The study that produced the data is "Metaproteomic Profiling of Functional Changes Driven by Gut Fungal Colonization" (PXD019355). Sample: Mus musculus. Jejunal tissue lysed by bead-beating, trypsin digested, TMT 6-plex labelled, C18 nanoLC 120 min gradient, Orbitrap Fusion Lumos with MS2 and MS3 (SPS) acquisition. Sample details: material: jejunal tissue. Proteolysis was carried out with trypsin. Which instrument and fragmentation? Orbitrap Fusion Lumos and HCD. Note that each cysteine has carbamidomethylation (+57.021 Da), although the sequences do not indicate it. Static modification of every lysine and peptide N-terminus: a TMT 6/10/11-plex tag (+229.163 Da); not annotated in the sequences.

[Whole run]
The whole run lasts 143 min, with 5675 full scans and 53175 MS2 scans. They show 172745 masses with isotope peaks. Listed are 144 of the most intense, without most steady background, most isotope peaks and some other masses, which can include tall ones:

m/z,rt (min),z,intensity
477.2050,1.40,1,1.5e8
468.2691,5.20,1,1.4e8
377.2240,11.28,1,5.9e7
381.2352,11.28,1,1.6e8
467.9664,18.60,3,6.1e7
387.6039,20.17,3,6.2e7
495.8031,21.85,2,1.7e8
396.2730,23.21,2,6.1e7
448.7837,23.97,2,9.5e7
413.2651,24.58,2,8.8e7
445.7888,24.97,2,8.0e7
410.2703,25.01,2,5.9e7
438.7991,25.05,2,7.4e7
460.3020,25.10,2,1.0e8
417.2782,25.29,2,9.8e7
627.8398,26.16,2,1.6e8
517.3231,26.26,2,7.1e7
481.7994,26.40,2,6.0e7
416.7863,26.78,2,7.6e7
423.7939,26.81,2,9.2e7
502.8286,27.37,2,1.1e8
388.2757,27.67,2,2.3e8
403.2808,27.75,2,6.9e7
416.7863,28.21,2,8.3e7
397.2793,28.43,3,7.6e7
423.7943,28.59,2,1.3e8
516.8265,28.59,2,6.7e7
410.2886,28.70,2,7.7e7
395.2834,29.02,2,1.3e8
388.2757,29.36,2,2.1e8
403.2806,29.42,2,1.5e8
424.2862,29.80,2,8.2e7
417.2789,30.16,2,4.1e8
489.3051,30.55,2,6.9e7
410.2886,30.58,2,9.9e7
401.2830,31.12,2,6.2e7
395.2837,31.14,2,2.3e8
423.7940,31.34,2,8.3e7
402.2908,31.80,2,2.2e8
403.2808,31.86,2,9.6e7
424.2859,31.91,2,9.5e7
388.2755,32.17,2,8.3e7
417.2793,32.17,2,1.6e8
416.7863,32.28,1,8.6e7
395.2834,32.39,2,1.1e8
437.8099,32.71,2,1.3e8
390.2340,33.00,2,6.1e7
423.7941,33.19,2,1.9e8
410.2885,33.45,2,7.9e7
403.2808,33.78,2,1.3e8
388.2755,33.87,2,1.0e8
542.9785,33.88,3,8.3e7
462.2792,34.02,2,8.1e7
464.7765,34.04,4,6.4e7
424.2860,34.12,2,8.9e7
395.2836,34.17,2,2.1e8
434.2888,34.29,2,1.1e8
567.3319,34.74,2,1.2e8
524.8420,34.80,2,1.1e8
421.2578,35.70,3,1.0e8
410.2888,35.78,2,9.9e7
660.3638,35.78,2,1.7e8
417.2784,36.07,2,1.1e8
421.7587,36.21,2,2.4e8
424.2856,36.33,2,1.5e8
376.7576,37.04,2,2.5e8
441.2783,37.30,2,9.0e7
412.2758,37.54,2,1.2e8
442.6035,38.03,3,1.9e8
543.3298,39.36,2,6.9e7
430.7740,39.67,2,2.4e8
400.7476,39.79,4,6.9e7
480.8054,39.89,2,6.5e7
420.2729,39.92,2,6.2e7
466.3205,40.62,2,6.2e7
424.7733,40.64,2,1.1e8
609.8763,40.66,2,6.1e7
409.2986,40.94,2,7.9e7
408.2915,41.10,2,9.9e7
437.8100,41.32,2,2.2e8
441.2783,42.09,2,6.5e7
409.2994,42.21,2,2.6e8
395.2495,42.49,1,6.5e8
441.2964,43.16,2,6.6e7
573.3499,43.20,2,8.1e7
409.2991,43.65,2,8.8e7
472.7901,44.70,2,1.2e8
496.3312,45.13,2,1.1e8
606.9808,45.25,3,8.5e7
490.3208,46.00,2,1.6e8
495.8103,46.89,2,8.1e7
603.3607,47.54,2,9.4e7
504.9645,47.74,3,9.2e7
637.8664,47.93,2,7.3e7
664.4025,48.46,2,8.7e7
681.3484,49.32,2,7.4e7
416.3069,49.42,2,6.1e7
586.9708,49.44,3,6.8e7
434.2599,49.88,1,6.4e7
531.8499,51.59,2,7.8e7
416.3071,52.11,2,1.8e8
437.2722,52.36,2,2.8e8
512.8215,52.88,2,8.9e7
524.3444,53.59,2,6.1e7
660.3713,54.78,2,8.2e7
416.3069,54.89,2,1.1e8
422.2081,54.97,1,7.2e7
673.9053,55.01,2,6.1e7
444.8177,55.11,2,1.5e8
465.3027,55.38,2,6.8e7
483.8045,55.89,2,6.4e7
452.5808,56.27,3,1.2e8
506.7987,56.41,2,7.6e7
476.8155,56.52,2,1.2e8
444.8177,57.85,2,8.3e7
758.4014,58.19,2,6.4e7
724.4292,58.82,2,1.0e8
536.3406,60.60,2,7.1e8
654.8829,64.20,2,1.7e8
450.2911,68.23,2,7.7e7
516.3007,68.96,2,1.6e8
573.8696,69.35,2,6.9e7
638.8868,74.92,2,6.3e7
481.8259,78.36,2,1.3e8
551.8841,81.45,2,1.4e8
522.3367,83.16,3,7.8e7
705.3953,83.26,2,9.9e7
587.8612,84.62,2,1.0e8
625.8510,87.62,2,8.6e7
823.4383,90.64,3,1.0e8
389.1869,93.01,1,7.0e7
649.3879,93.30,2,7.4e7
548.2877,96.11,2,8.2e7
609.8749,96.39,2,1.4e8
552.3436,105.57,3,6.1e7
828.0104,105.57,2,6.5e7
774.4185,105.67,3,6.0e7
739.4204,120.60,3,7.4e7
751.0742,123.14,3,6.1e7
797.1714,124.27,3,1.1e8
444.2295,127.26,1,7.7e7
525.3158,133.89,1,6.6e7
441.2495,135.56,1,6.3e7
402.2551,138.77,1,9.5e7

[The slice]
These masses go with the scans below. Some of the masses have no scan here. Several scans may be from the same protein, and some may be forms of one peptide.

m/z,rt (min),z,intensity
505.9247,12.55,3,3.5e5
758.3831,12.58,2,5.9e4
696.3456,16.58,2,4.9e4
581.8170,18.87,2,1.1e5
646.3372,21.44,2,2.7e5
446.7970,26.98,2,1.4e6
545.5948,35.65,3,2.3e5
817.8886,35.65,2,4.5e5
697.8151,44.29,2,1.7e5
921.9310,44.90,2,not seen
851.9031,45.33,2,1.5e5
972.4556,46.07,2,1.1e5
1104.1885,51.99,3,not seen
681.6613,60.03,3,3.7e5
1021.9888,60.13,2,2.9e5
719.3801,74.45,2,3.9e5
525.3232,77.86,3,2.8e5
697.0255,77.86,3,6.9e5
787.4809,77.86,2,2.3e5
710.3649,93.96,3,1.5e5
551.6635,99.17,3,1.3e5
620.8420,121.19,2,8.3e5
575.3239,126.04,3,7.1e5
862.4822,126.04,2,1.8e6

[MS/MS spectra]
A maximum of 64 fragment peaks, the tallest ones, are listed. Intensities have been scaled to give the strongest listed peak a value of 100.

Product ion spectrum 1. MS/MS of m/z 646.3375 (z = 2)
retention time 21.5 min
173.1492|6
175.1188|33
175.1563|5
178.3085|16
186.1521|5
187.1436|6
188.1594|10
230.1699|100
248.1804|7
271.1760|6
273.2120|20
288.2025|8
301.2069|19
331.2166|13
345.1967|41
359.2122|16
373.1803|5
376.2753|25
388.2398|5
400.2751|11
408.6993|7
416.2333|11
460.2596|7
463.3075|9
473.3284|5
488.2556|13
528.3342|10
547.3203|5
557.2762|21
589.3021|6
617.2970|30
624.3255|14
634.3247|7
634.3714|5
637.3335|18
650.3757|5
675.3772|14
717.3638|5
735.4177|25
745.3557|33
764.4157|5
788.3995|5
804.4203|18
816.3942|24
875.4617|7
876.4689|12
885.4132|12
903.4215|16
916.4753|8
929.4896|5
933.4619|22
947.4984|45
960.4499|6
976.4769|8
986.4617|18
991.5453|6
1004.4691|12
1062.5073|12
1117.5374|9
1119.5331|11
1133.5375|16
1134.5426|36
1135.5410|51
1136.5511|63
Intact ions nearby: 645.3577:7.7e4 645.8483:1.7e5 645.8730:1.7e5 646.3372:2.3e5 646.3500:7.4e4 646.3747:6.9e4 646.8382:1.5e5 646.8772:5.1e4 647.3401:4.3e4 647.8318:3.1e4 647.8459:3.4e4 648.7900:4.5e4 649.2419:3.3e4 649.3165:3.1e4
Peak annotations: y1 = 175.1188, y2 = 288.2025, y5 = 547.3203, y6 = 675.3772, y7 = 804.4203, y8 = 933.4619, b1 = 359.2122, b2 = 488.2556, b3 = 617.2970, b4 = 745.3557, b5 = 816.3942, b6 = 903.4215, b7 = 1004.4691, y2-NH3 = 271.1760, b6-H2O = 885.4132, b7-H2O = 986.4617, a1 = 331.2166, a2 = 460.2596, a3 = 589.3021, a4 = 717.3638, a5 = 788.3995, a7 = 976.4769, precursor-H2O(2+) = 637.3335, intact tag = 230.1699
Peptide: EEEQASTIR, confident
Protein: Band 4.1-like protein 3 (Epb41l3, Q9WV92)

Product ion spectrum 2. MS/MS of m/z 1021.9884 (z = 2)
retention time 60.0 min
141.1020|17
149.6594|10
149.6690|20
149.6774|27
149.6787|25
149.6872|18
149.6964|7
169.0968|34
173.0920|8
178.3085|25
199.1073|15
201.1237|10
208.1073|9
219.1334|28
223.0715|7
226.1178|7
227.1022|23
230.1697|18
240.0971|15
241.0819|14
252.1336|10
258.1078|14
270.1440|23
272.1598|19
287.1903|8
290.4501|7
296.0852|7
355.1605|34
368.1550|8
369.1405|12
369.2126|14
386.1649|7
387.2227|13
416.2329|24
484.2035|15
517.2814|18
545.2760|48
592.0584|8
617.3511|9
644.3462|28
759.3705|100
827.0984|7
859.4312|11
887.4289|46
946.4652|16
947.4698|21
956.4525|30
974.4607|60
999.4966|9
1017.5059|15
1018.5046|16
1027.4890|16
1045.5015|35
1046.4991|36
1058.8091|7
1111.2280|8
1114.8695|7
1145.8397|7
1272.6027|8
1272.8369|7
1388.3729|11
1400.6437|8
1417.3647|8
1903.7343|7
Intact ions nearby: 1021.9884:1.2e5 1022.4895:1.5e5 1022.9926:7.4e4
Peak annotations: y2 = 219.1334, y4 = 387.2227, b1 = 287.1903, b2 = 416.2329, b3 = 545.2760, b4 = 644.3462, b5 = 759.3705, b6 = 887.4289, b7 = 974.4607, b8 = 1045.5015, y2-H2O = 201.1237, y3-H2O = 272.1598, y4-H2O = 369.2126, b7-H2O = 956.4525, b8-H2O = 1027.4890, a3 = 517.2814, a6 = 859.4312, a7 = 946.4652, a8 = 1017.5059, internal AP-CO = 141.1020, internal AP = 169.0968, internal AT = 173.0920, internal PE-CO = 199.1073, internal QP = 226.1178, internal PE = 227.1022, internal EQ-H2O = 240.0971, internal PAT-H2O = 252.1336, internal EQ = 258.1078, internal PAT = 270.1440, internal PEQ = 355.1605, internal QEQ-H2O = 368.1550, internal QEQ = 386.1649, internal PEQE = 484.2035, intact tag = 230.1697, a8+i = 1018.5046, b8+i = 1046.4991
Peptide: GEEVDQSAPEQEQPATV, confident
Protein: Band 4.1-like protein 3 (Epb41l3, Q9WV92)

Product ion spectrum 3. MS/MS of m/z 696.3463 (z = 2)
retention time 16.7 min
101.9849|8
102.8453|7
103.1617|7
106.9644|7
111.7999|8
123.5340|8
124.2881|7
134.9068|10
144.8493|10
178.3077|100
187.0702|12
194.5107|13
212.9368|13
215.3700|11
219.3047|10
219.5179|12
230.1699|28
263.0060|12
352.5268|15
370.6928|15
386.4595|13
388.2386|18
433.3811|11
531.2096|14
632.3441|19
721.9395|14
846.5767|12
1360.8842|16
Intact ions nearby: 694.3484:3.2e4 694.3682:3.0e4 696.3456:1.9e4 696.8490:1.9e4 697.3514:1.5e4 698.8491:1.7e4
Peak annotations: none
Peptide: unknown

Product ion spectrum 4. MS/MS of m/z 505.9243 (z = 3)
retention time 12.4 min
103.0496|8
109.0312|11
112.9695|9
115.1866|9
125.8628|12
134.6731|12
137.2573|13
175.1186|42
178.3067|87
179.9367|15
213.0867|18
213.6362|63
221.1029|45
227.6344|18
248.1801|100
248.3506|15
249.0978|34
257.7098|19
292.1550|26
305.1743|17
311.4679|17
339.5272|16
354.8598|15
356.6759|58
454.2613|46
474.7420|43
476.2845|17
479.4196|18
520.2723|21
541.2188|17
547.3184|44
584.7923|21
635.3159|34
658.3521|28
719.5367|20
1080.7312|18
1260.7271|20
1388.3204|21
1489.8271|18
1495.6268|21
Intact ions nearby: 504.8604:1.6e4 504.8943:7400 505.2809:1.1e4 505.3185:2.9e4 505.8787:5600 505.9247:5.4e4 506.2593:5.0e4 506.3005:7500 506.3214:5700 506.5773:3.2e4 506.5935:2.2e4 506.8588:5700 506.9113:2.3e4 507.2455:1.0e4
Peak annotations: y1 = 175.1186, y4 = 476.2845, y5 = 547.3184, b2 = 454.2613, b2(2+) = 227.6344, b3(2+) = 292.1550, b4(2+) = 356.6759, y6-NH3 = 658.3521
Peptide: SHEEEQASTIR, confident
Protein: Band 4.1-like protein 3 (Epb41l3, Q9WV92)

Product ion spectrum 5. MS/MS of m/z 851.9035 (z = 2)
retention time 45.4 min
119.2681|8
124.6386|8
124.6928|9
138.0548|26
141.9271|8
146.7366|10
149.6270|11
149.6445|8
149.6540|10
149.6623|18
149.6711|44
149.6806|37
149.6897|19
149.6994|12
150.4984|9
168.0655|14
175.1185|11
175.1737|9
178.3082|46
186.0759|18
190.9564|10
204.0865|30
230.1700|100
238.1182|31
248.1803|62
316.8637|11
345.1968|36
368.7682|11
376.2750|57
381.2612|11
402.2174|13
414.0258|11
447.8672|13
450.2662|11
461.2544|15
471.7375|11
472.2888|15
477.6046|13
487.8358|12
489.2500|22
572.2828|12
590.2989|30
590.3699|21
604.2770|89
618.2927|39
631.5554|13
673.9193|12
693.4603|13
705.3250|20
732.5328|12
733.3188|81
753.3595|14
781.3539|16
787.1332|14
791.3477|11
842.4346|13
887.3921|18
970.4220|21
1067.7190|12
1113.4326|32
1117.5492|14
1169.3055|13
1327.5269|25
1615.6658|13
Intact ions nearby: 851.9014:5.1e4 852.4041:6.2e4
Peak annotations: y1 = 376.2750, y3 = 590.3699, b1 = 345.1968, b2 = 402.2174, b3 = 489.2500, b4 = 618.2927, b5 = 781.3539, b8 = 1113.4326, b10 = 1327.5269, a3 = 461.2544, a4 = 590.2989, a5 = 753.3595, intact tag = 230.1700
Peptide: DGSEYGCDVDK, confident
Protein: Band 4.1-like protein 3 (Epb41l3, Q9WV92)

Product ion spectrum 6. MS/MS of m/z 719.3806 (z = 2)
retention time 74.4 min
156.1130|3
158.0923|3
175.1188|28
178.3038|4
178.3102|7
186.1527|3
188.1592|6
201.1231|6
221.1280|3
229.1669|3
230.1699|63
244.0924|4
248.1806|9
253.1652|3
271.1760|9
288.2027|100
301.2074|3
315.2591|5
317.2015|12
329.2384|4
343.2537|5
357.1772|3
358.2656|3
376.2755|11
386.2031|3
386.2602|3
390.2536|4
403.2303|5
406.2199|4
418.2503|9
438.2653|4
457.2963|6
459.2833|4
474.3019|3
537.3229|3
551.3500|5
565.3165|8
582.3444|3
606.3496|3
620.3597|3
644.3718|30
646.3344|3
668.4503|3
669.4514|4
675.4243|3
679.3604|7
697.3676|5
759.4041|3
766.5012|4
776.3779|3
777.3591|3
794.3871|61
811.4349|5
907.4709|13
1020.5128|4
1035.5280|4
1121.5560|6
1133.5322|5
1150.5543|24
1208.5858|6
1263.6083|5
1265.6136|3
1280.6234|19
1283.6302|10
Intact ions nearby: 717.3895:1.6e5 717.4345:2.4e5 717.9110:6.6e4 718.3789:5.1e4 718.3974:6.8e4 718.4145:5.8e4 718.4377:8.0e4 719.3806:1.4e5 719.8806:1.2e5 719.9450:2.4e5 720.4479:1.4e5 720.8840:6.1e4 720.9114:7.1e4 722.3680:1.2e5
Peak annotations: y1 = 175.1188, y2 = 288.2027, y3 = 403.2303, y5 = 644.3718, y6 = 759.4041, y8 = 1020.5128, y9 = 1121.5560, b1 = 317.2015, b2 = 418.2503, b3 = 565.3165, b4 = 679.3604, b5 = 794.3871, b6 = 907.4709, b7 = 1035.5280, b8 = 1150.5543, y1-NH3 = 158.0923, y2-NH3 = 271.1760, y3-NH3 = 386.2031, b5-H2O = 776.3779, b5-NH3 = 777.3591, b8-NH3 = 1133.5322, a2 = 390.2536, a3 = 537.3229, internal QD = 244.0924, internal DLQ = 357.1772, intact tag = 230.1699
Peptide: STFNDLQDLR, confident
Protein: Ras-related protein Rap-1A (Rap1a, P62835) (or a close relative)

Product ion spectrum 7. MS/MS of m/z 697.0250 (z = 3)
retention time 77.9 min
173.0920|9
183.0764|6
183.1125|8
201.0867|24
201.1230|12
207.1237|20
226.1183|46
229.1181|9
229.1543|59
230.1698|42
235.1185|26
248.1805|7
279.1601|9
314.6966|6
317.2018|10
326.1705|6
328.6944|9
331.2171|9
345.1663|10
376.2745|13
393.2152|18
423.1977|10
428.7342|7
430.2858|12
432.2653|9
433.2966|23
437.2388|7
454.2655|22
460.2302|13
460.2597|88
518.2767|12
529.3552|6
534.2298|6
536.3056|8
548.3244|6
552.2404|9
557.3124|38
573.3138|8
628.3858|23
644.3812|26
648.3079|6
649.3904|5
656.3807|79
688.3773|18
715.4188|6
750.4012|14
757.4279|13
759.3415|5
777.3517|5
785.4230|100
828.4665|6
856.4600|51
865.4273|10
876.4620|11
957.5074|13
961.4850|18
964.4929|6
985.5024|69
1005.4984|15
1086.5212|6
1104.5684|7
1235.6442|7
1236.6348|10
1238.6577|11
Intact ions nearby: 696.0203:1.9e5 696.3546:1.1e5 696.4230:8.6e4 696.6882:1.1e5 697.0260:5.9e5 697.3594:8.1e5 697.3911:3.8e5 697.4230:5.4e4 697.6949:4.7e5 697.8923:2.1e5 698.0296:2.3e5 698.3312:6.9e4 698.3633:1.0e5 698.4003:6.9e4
Peak annotations: y2 = 229.1543, y4 = 454.2655, y6 = 688.3773, y8 = 876.4620, y9 = 1005.4984, y10 = 1104.5684, b1 = 331.2171, b2 = 460.2597, b3 = 557.3124, b4 = 656.3807, b5 = 785.4230, b6 = 856.4600, b7 = 985.5024, y4-NH3 = 437.2388, a2 = 432.2653, a4 = 628.3858, a5 = 757.4279, a6 = 828.4665, a7 = 957.5074, internal EA-CO = 173.0920, internal EA-H2O = 183.0764, internal EA = 201.0867, internal VE-CO = 201.1230, internal PH-CO = 207.1237, internal PQ = 226.1183, internal VE = 229.1181, internal PH = 235.1185, internal EPV = 326.1705, internal STPH = 423.1977, internal PHPQ = 460.2302, intact tag = 230.1698
Peptide: TEPVEAEVESTPHPQPL, confident
Protein: Band 4.1-like protein 3 (Epb41l3, Q9WV92)

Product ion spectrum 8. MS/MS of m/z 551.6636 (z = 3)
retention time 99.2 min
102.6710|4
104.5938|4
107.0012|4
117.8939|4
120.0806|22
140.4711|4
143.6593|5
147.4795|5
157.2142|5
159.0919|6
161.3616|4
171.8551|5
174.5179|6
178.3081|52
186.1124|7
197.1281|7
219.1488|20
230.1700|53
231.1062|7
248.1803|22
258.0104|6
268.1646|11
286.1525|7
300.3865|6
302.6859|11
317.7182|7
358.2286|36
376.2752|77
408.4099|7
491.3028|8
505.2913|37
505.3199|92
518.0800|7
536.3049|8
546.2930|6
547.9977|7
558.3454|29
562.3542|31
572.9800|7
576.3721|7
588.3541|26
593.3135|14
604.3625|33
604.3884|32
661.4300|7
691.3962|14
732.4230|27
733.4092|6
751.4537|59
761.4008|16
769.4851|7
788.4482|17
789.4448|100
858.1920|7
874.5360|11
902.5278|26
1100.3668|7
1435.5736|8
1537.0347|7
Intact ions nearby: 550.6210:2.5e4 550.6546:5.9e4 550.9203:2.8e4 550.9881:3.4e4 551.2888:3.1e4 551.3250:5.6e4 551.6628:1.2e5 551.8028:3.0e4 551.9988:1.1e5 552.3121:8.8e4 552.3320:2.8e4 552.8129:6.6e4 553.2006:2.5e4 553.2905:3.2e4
Peak annotations: y1 = 376.2752, y2 = 505.3199, y3 = 604.3884, y4 = 751.4537, b1 = 358.2286, b2 = 505.2913, b3 = 604.3625, b4 = 732.4230, b5 = 789.4448, b6 = 902.5278, a3 = 576.3721, a6 = 874.5360, imm(F) = 120.0806, intact tag = 230.1700
Peptide: QFVQGIFVEK, confident
Protein: Ras-related protein Rap-1A (Rap1a, P62835) (or a close relative)

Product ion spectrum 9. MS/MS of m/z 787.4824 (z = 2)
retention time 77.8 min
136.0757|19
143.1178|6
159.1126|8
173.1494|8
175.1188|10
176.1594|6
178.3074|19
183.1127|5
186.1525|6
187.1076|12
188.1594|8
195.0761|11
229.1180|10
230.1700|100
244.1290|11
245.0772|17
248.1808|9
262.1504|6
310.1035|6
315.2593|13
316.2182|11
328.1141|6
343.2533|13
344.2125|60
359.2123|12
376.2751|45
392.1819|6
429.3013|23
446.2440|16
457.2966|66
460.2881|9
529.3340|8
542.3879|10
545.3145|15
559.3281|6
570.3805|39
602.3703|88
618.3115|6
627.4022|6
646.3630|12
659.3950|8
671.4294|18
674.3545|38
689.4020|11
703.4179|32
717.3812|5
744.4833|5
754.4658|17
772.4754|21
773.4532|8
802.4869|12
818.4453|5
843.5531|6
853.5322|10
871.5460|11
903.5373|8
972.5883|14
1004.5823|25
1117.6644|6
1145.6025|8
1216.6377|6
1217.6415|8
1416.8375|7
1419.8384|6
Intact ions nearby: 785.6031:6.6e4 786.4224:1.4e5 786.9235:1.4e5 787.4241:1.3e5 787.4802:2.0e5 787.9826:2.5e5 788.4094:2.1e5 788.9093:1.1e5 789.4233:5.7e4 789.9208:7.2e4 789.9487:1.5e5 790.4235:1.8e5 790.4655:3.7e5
Peak annotations: y1 = 376.2751, y3 = 602.3703, y4 = 703.4179, y5 = 802.4869, y6 = 903.5373, y7 = 1004.5823, y8 = 1117.6644, b1 = 344.2125, b2 = 457.2966, b3 = 570.3805, b4 = 671.4294, b5 = 772.4754, b6 = 871.5460, b7 = 972.5883, b5-H2O = 754.4658, b6-H2O = 853.5322, a1 = 316.2182, a2 = 429.3013, a3 = 542.3879, a5 = 744.4833, a6 = 843.5531, intact tag = 230.1700
Peptide: NLITTVTPEK, confident
Protein: Band 4.1-like protein 3 (Epb41l3, Q9WV92)

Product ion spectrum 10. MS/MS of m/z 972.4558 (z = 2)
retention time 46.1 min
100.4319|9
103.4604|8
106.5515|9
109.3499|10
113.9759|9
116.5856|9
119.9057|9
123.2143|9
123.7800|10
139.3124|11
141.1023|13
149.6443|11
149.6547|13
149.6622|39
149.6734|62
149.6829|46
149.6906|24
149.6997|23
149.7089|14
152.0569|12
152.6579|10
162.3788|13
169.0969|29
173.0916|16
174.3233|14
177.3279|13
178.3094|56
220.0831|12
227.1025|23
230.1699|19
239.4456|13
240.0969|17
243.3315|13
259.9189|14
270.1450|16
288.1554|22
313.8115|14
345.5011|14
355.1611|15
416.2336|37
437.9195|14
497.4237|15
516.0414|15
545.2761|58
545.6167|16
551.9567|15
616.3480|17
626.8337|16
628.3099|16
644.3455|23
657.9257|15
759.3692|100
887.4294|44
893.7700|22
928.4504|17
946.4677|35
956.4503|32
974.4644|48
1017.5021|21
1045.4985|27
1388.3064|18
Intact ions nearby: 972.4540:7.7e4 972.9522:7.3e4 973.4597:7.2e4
Relative to scan 2, the neutral mass is about 99.07 Da lighter. The peaks in common include scan 2's b2, b3, b4, b5, b6, b7 and b8. Moved by the same mass: scan 2's y4 to 288.1554 (y3 here).
Peak annotations: y3 = 288.1554, b2 = 416.2336, b3 = 545.2761, b4 = 644.3455, b5 = 759.3692, b6 = 887.4294, b7 = 974.4644, b8 = 1045.4985, y2-H2O = 173.0916, y3-H2O = 270.1450, b7-H2O = 956.4503, a4 = 616.3480, a7 = 946.4677, a8 = 1017.5021, internal PEQ = 355.1611, intact tag = 230.1699
Peptide: GEEVDQSAPEQEQPAT, confident
Protein: Band 4.1-like protein 3 (Epb41l3, Q9WV92)

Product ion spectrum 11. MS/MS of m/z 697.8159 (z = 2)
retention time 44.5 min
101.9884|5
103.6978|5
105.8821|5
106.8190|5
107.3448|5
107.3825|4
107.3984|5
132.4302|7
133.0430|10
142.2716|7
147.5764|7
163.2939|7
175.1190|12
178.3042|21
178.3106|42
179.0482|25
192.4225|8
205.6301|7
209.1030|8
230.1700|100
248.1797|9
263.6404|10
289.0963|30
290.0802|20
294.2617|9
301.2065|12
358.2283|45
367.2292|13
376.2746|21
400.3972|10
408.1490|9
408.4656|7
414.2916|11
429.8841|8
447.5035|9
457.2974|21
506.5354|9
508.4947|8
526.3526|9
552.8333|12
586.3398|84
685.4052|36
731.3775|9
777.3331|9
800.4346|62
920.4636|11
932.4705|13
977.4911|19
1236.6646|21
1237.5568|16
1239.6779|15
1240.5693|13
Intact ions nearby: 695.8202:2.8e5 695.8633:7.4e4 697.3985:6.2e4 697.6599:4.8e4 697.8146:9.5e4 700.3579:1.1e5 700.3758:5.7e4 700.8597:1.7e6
Peak annotations: y1 = 179.0482, b1 = 358.2283, b2 = 457.2974, b3 = 586.3398, b4 = 685.4052, b5 = 800.4346, y2-H2O = 289.0963, y2-NH3 = 290.0802, imm(C(cam)) = 133.0430, intact tag = 230.1700
Peptide: QVEVDCQQC, confident
Protein: Ras-related protein Rap-1A (Rap1a, P62835)

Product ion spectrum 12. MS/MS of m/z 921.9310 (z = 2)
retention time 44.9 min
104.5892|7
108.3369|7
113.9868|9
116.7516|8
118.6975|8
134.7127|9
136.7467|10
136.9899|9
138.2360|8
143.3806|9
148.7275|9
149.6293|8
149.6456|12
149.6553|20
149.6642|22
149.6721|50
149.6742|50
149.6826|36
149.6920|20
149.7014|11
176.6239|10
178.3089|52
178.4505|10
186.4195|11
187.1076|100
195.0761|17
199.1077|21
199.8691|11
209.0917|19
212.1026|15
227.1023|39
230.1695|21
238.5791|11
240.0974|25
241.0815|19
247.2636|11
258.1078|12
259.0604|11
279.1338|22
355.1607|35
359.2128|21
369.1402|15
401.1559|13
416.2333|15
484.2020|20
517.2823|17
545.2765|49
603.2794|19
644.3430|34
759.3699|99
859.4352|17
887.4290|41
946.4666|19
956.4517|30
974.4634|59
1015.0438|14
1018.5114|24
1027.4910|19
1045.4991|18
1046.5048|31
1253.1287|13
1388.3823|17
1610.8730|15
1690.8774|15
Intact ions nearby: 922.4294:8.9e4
Compared with scan 10, the neutral mass is about 101.05 Da lighter. Shared peaks include scan 10's b2, b3, b4, b5, b6, b7 and b8. Moved by the same mass: scan 10's y3 to 187.1076 (y2 here).
Peak annotations: y2 = 187.1076, b2 = 416.2333, b3 = 545.2765, b4 = 644.3430, b5 = 759.3699, b6 = 887.4290, b7 = 974.4634, b8 = 1045.4991, b7-H2O = 956.4517, b8-H2O = 1027.4910, a3 = 517.2823, a6 = 859.4352, a7 = 946.4666, internal PEQ = 355.1607, internal PEQE = 484.2020, intact tag = 230.1695
Peptide: GEEVDQSAPEQEQPA, confident
Protein: Band 4.1-like protein 3 (Epb41l3, Q9WV92)

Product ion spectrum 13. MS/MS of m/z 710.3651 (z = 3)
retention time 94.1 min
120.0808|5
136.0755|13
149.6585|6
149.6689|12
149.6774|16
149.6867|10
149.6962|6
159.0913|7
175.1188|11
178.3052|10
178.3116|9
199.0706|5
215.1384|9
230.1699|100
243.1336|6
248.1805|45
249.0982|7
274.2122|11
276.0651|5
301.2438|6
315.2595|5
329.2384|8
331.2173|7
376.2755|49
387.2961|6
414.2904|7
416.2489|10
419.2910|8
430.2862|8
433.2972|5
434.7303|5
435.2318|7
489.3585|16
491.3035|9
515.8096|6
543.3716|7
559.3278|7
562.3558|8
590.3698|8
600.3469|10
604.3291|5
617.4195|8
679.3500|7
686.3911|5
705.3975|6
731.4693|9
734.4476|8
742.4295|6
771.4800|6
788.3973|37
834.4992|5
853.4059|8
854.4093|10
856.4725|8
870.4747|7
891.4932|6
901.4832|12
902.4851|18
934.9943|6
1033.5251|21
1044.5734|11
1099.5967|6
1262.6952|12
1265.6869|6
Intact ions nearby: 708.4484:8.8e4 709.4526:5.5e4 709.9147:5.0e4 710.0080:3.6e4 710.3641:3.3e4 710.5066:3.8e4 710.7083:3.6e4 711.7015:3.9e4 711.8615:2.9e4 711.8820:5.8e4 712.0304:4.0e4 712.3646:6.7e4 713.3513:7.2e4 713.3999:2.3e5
Relative to scan 5, the neutral mass is about 426.28 Da heavier. Shared peaks include scan 5's y1 and y3. Shifted by that mass: that scan's b1 to 771.4800 (b5 here), b4 to 1044.5734 (b8 here).
Peak annotations: y1 = 376.2755, y2 = 491.3035, y3 = 590.3698, y4 = 705.3975, b1 = 329.2384, b2 = 430.2862, b3 = 543.3716, b5 = 771.4800, b8 = 1044.5734, a1 = 301.2438, imm(Y) = 136.0755, intact tag = 230.1699
Peptide: VTLLDGSEYGCDVDK, confident
Protein: Band 4.1-like protein 3 (Epb41l3, Q9WV92)

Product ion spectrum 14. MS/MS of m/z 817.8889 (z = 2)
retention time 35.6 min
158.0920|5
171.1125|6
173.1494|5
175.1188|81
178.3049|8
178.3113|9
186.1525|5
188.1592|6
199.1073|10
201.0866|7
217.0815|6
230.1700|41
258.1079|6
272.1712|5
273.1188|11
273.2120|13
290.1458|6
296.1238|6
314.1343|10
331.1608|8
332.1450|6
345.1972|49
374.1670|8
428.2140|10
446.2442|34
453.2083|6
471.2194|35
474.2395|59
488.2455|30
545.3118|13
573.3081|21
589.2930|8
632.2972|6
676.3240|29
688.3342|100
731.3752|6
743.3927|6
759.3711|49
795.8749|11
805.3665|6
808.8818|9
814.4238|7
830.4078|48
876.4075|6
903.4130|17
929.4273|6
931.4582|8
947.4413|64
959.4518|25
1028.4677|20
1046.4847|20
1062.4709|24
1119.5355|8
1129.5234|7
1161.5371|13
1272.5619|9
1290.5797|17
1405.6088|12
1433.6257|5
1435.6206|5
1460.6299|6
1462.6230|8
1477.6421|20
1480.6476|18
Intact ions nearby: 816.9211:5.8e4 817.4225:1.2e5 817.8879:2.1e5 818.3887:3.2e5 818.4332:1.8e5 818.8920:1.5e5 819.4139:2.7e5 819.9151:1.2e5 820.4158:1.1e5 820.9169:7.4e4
Peak annotations: y1 = 175.1188, y2 = 290.1458, y4 = 488.2455, y5 = 589.2930, y6 = 676.3240, y7 = 805.3665, y8 = 876.4075, y9 = 947.4413, y10 = 1062.4709, y11 = 1161.5371, y12 = 1290.5797, b1 = 345.1972, b2 = 474.2395, b3 = 573.3081, b4 = 688.3342, b5 = 759.3711, b6 = 830.4078, b7 = 959.4518, b8 = 1046.4847, y1-NH3 = 158.0920, y2-NH3 = 273.1188, y3-NH3 = 374.1670, y4-NH3 = 471.2194, y9-H2O = 929.4273, y12-H2O = 1272.5619, b8-H2O = 1028.4677, b9-H2O = 1129.5234, a2 = 446.2442, a3 = 545.3118, a5 = 731.3752, a7 = 931.4582, precursor-H2O(2+) = 808.8818, internal TP-CO = 171.1125, internal TP = 199.1073, internal AE = 201.0866, internal ES = 217.0815, internal DAA = 258.1079, internal PTD-H2O = 296.1238, internal PTD = 314.1343, intact tag = 230.1700
Peptide: DEVDAAESTPTDR, confident
Protein: Band 4.1-like protein 3 (Epb41l3, Q9WV92)

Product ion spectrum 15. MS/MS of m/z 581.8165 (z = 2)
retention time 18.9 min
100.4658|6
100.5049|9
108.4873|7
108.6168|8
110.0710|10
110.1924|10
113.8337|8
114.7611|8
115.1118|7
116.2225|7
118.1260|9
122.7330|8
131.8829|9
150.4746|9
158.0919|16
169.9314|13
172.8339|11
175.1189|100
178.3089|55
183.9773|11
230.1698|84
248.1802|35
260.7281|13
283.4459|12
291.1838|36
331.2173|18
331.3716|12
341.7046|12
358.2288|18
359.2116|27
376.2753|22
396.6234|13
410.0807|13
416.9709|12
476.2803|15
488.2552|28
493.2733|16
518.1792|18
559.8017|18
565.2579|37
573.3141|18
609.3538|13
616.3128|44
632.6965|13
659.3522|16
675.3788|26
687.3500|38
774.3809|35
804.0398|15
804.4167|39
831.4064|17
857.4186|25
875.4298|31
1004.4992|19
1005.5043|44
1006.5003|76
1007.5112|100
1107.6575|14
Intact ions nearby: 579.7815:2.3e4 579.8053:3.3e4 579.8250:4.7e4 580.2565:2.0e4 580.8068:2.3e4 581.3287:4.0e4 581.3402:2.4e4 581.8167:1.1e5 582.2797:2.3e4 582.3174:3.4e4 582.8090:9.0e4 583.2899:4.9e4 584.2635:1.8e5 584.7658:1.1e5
Against scan 1, the neutral mass is about 129.04 Da lighter. Shared peaks include that scan's b1, b2, y1, y6 and y7. Moved by the same mass: scan 1's b4 to 616.3128 (b3 here), b5 to 687.3500 (b4 here), b6 to 774.3809 (b5 here), b7 to 875.4298 (b6 here).
Peak annotations: y1 = 175.1189, y4 = 476.2803, y6 = 675.3788, y7 = 804.4167, b1 = 359.2116, b2 = 488.2552, b3 = 616.3128, b4 = 687.3500, b5 = 774.3809, b6 = 875.4298, y1-NH3 = 158.0919, b6-H2O = 857.4186, a1 = 331.2173, a4 = 659.3522, intact tag = 230.1698
Peptide: EEQASTIR, confident
Protein: Band 4.1-like protein 3 (Epb41l3, Q9WV92)

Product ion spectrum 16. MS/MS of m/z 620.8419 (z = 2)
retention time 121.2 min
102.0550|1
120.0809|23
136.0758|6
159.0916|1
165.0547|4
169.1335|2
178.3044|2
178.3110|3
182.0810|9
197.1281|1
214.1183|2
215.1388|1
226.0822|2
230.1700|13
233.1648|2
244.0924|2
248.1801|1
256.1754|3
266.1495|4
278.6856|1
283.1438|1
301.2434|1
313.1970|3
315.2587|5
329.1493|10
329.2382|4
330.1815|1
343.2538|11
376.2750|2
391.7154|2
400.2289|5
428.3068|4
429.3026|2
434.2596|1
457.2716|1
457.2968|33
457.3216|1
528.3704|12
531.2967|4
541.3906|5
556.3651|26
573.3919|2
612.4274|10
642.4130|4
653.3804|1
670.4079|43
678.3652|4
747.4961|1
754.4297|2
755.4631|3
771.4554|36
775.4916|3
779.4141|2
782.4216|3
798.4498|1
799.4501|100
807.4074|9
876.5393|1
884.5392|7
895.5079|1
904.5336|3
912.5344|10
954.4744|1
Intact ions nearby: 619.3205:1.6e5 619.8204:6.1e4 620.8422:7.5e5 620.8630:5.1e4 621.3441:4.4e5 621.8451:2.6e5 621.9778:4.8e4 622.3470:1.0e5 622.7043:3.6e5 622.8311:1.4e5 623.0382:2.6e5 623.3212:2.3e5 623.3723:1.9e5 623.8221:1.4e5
Peak annotations: y1 = 182.0810, y2 = 329.1493, b1 = 343.2538, b2 = 457.2968, b3 = 556.3651, b4 = 670.4079, b5 = 799.4501, b6 = 912.5344, b4-NH3 = 653.3804, b5-NH3 = 782.4216, b6-NH3 = 895.5079, a1 = 315.2587, a2 = 429.3026, a3 = 528.3704, a4 = 642.4130, a5 = 771.4554, a6 = 884.5392, internal NV = 214.1183, internal NE-H2O = 226.0822, internal NE = 244.0924, imm(E) = 102.0550, imm(F) = 120.0809, imm(Y) = 136.0758, intact tag = 230.1700
Peptide: INVNEIFY, confident
Protein: Ras-related protein Rap-1A (Rap1a, P62835) (or a close relative)

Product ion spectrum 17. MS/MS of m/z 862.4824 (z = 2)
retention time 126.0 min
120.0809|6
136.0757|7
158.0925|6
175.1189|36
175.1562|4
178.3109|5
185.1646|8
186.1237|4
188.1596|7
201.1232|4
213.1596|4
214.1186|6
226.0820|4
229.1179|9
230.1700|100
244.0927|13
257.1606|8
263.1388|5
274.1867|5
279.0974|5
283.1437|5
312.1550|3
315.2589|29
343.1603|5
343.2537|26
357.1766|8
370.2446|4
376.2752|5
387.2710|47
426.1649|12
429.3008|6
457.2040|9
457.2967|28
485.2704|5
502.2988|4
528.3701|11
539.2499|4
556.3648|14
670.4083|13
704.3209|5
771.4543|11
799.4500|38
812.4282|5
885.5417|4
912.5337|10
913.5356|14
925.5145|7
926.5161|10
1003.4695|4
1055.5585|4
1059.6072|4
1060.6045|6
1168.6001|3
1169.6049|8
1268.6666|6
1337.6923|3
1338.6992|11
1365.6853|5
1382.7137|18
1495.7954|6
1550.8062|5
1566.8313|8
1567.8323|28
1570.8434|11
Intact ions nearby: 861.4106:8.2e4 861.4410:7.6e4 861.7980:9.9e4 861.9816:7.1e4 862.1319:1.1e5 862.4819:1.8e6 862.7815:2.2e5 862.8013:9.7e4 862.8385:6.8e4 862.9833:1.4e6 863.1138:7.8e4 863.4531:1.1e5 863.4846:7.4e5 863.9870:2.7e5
Against scan 16, the neutral mass is about 483.28 Da heavier. Recurring here: scan 16's b1, b2, b3, b4, b5 and b6. Shifted by that mass: scan 16's y2 to 812.4282 (y6 here).
Peak annotations: y1 = 175.1189, y2 = 274.1867, y3 = 387.2710, y4 = 502.2988, y6 = 812.4282, y7 = 925.5145, y9 = 1168.6001, b1 = 343.2537, b2 = 457.2967, b3 = 556.3648, b4 = 670.4083, b5 = 799.4500, b6 = 912.5337, b7 = 1059.6072, b9 = 1337.6923, y1-NH3 = 158.0925, y2-NH3 = 257.1606, y3-NH3 = 370.2446, y4-NH3 = 485.2704, a1 = 315.2589, a2 = 429.3008, a3 = 528.3701, a5 = 771.4543, internal LV-CO = 185.1646, internal NV-CO = 186.1237, internal DL-CO = 201.1232, internal LV = 213.1596, internal NV = 214.1186, internal NE-H2O = 226.0820, internal DL = 229.1179, internal NE = 244.0927, internal YD = 279.0974, internal VNE = 343.1603, internal NEI = 357.1766, internal FYD = 426.1649, internal NVNE = 457.2040, internal IFYD = 539.2499, imm(F) = 120.0809, imm(Y) = 136.0757, intact tag = 230.1700
Peptide: INVNEIFYDLVR, confident
Protein: Ras-related protein Rap-1A (Rap1a, P62835) (or a close relative)

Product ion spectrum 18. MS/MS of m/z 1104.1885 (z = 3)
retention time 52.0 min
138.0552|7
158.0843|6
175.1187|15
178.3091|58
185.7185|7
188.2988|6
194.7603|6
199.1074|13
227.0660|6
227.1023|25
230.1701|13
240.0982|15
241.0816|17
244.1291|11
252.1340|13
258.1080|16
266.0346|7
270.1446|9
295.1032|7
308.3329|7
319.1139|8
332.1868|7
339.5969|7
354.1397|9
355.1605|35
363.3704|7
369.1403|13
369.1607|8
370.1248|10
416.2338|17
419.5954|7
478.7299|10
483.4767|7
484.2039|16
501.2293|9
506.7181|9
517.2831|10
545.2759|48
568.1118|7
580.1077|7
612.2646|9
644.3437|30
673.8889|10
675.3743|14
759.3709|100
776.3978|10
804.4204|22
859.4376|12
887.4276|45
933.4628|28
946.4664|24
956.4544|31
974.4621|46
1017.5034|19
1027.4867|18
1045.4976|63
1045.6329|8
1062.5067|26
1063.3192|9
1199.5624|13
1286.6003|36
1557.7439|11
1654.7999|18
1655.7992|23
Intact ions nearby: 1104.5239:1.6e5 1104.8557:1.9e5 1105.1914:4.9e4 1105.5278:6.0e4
Relative to scan 2, this peptide measures about 1267.58 Da heavier. The peaks in common include that scan's b2, b3, b4, b5, b6, b7 and b8. Moved by the same mass: scan 2's y4 to 1654.7999 (y15 here).
Peak annotations: y1 = 175.1187, y6 = 675.3743, y7 = 804.4204, y8 = 933.4628, y9 = 1062.5067, y10 = 1199.5624, y11 = 1286.6003, y14 = 1557.7439, y15 = 1654.7999, y17(2+) = 956.4544, b2 = 416.2338, b3 = 545.2759, b4 = 644.3437, b5 = 759.3709, b6 = 887.4276, b7 = 974.4621, b8 = 1045.4976, b8-H2O = 1027.4867, a3 = 517.2831, a6 = 859.4376, a7 = 946.4664, a8 = 1017.5034, internal PE-CO = 199.1074, internal PE = 227.1023, internal EQ-H2O = 240.0982, internal PAT-H2O = 252.1340, internal EQ = 258.1080, internal PAT = 270.1446, internal SHE = 354.1397, internal PEQ = 355.1605, internal PEQE = 484.2039, internal PEQEQ = 612.2646, intact tag = 230.1701, y15+i = 1655.7992
Peptide: GEEVDQSAPEQEQPATVSHEEEQASTIR, confident
Protein: Band 4.1-like protein 3 (Epb41l3, Q9WV92)

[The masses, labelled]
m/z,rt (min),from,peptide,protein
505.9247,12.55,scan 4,SHEEEQASTIR,Epb41l3
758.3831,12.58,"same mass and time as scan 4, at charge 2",SHEEEQASTIR,Epb41l3
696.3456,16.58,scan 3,unassigned,-
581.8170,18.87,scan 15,EEQASTIR,Epb41l3
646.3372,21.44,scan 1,EEEQASTIR,Epb41l3
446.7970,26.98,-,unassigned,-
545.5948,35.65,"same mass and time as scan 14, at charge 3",DEVDAAESTPTDR,Epb41l3
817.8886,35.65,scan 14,DEVDAAESTPTDR,Epb41l3
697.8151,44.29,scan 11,QVEVDCQQC,Rap1a
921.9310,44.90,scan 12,GEEVDQSAPEQEQPA,Epb41l3
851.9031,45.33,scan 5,DGSEYGCDVDK,Epb41l3
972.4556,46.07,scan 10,GEEVDQSAPEQEQPAT,Epb41l3
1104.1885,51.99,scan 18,GEEVDQSAPEQEQPATVSHEEEQASTIR,Epb41l3
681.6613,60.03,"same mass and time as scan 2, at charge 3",GEEVDQSAPEQEQPATV,Epb41l3
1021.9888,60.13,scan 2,GEEVDQSAPEQEQPATV,Epb41l3
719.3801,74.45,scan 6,STFNDLQDLR,Rap1a (or a close relative)
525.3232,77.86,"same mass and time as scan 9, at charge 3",NLITTVTPEK,Epb41l3
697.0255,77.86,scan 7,TEPVEAEVESTPHPQPL,Epb41l3
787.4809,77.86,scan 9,NLITTVTPEK,Epb41l3
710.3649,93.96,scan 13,VTLLDGSEYGCDVDK,Epb41l3
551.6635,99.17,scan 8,QFVQGIFVEK,Rap1a (or a close relative)
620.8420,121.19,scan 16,INVNEIFY,Rap1a (or a close relative)
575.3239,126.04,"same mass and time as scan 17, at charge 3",INVNEIFYDLVR,Rap1a (or a close relative)
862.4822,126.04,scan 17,INVNEIFYDLVR,Rap1a (or a close relative)

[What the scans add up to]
- Scans 1, 2, 4, 5, 7, 9, 10, 12, 13, 14, 15 and 18: 12 peptides of Band 4.1-like protein 3 (Epb41l3, Q9WV92). These scans cover residues 122-136, 489-498, 669-685, 717-729 and 750-777 of its 929 residues.
- Scans 6, 8, 11, 16 and 17: 5 peptides of Ras-related protein Rap-1A (Rap1a, P62835). These scans cover residues 22-31, 43-51, 88-97 and 152-163 of its 184 residues. 4 of the peptides could also come from a close relative.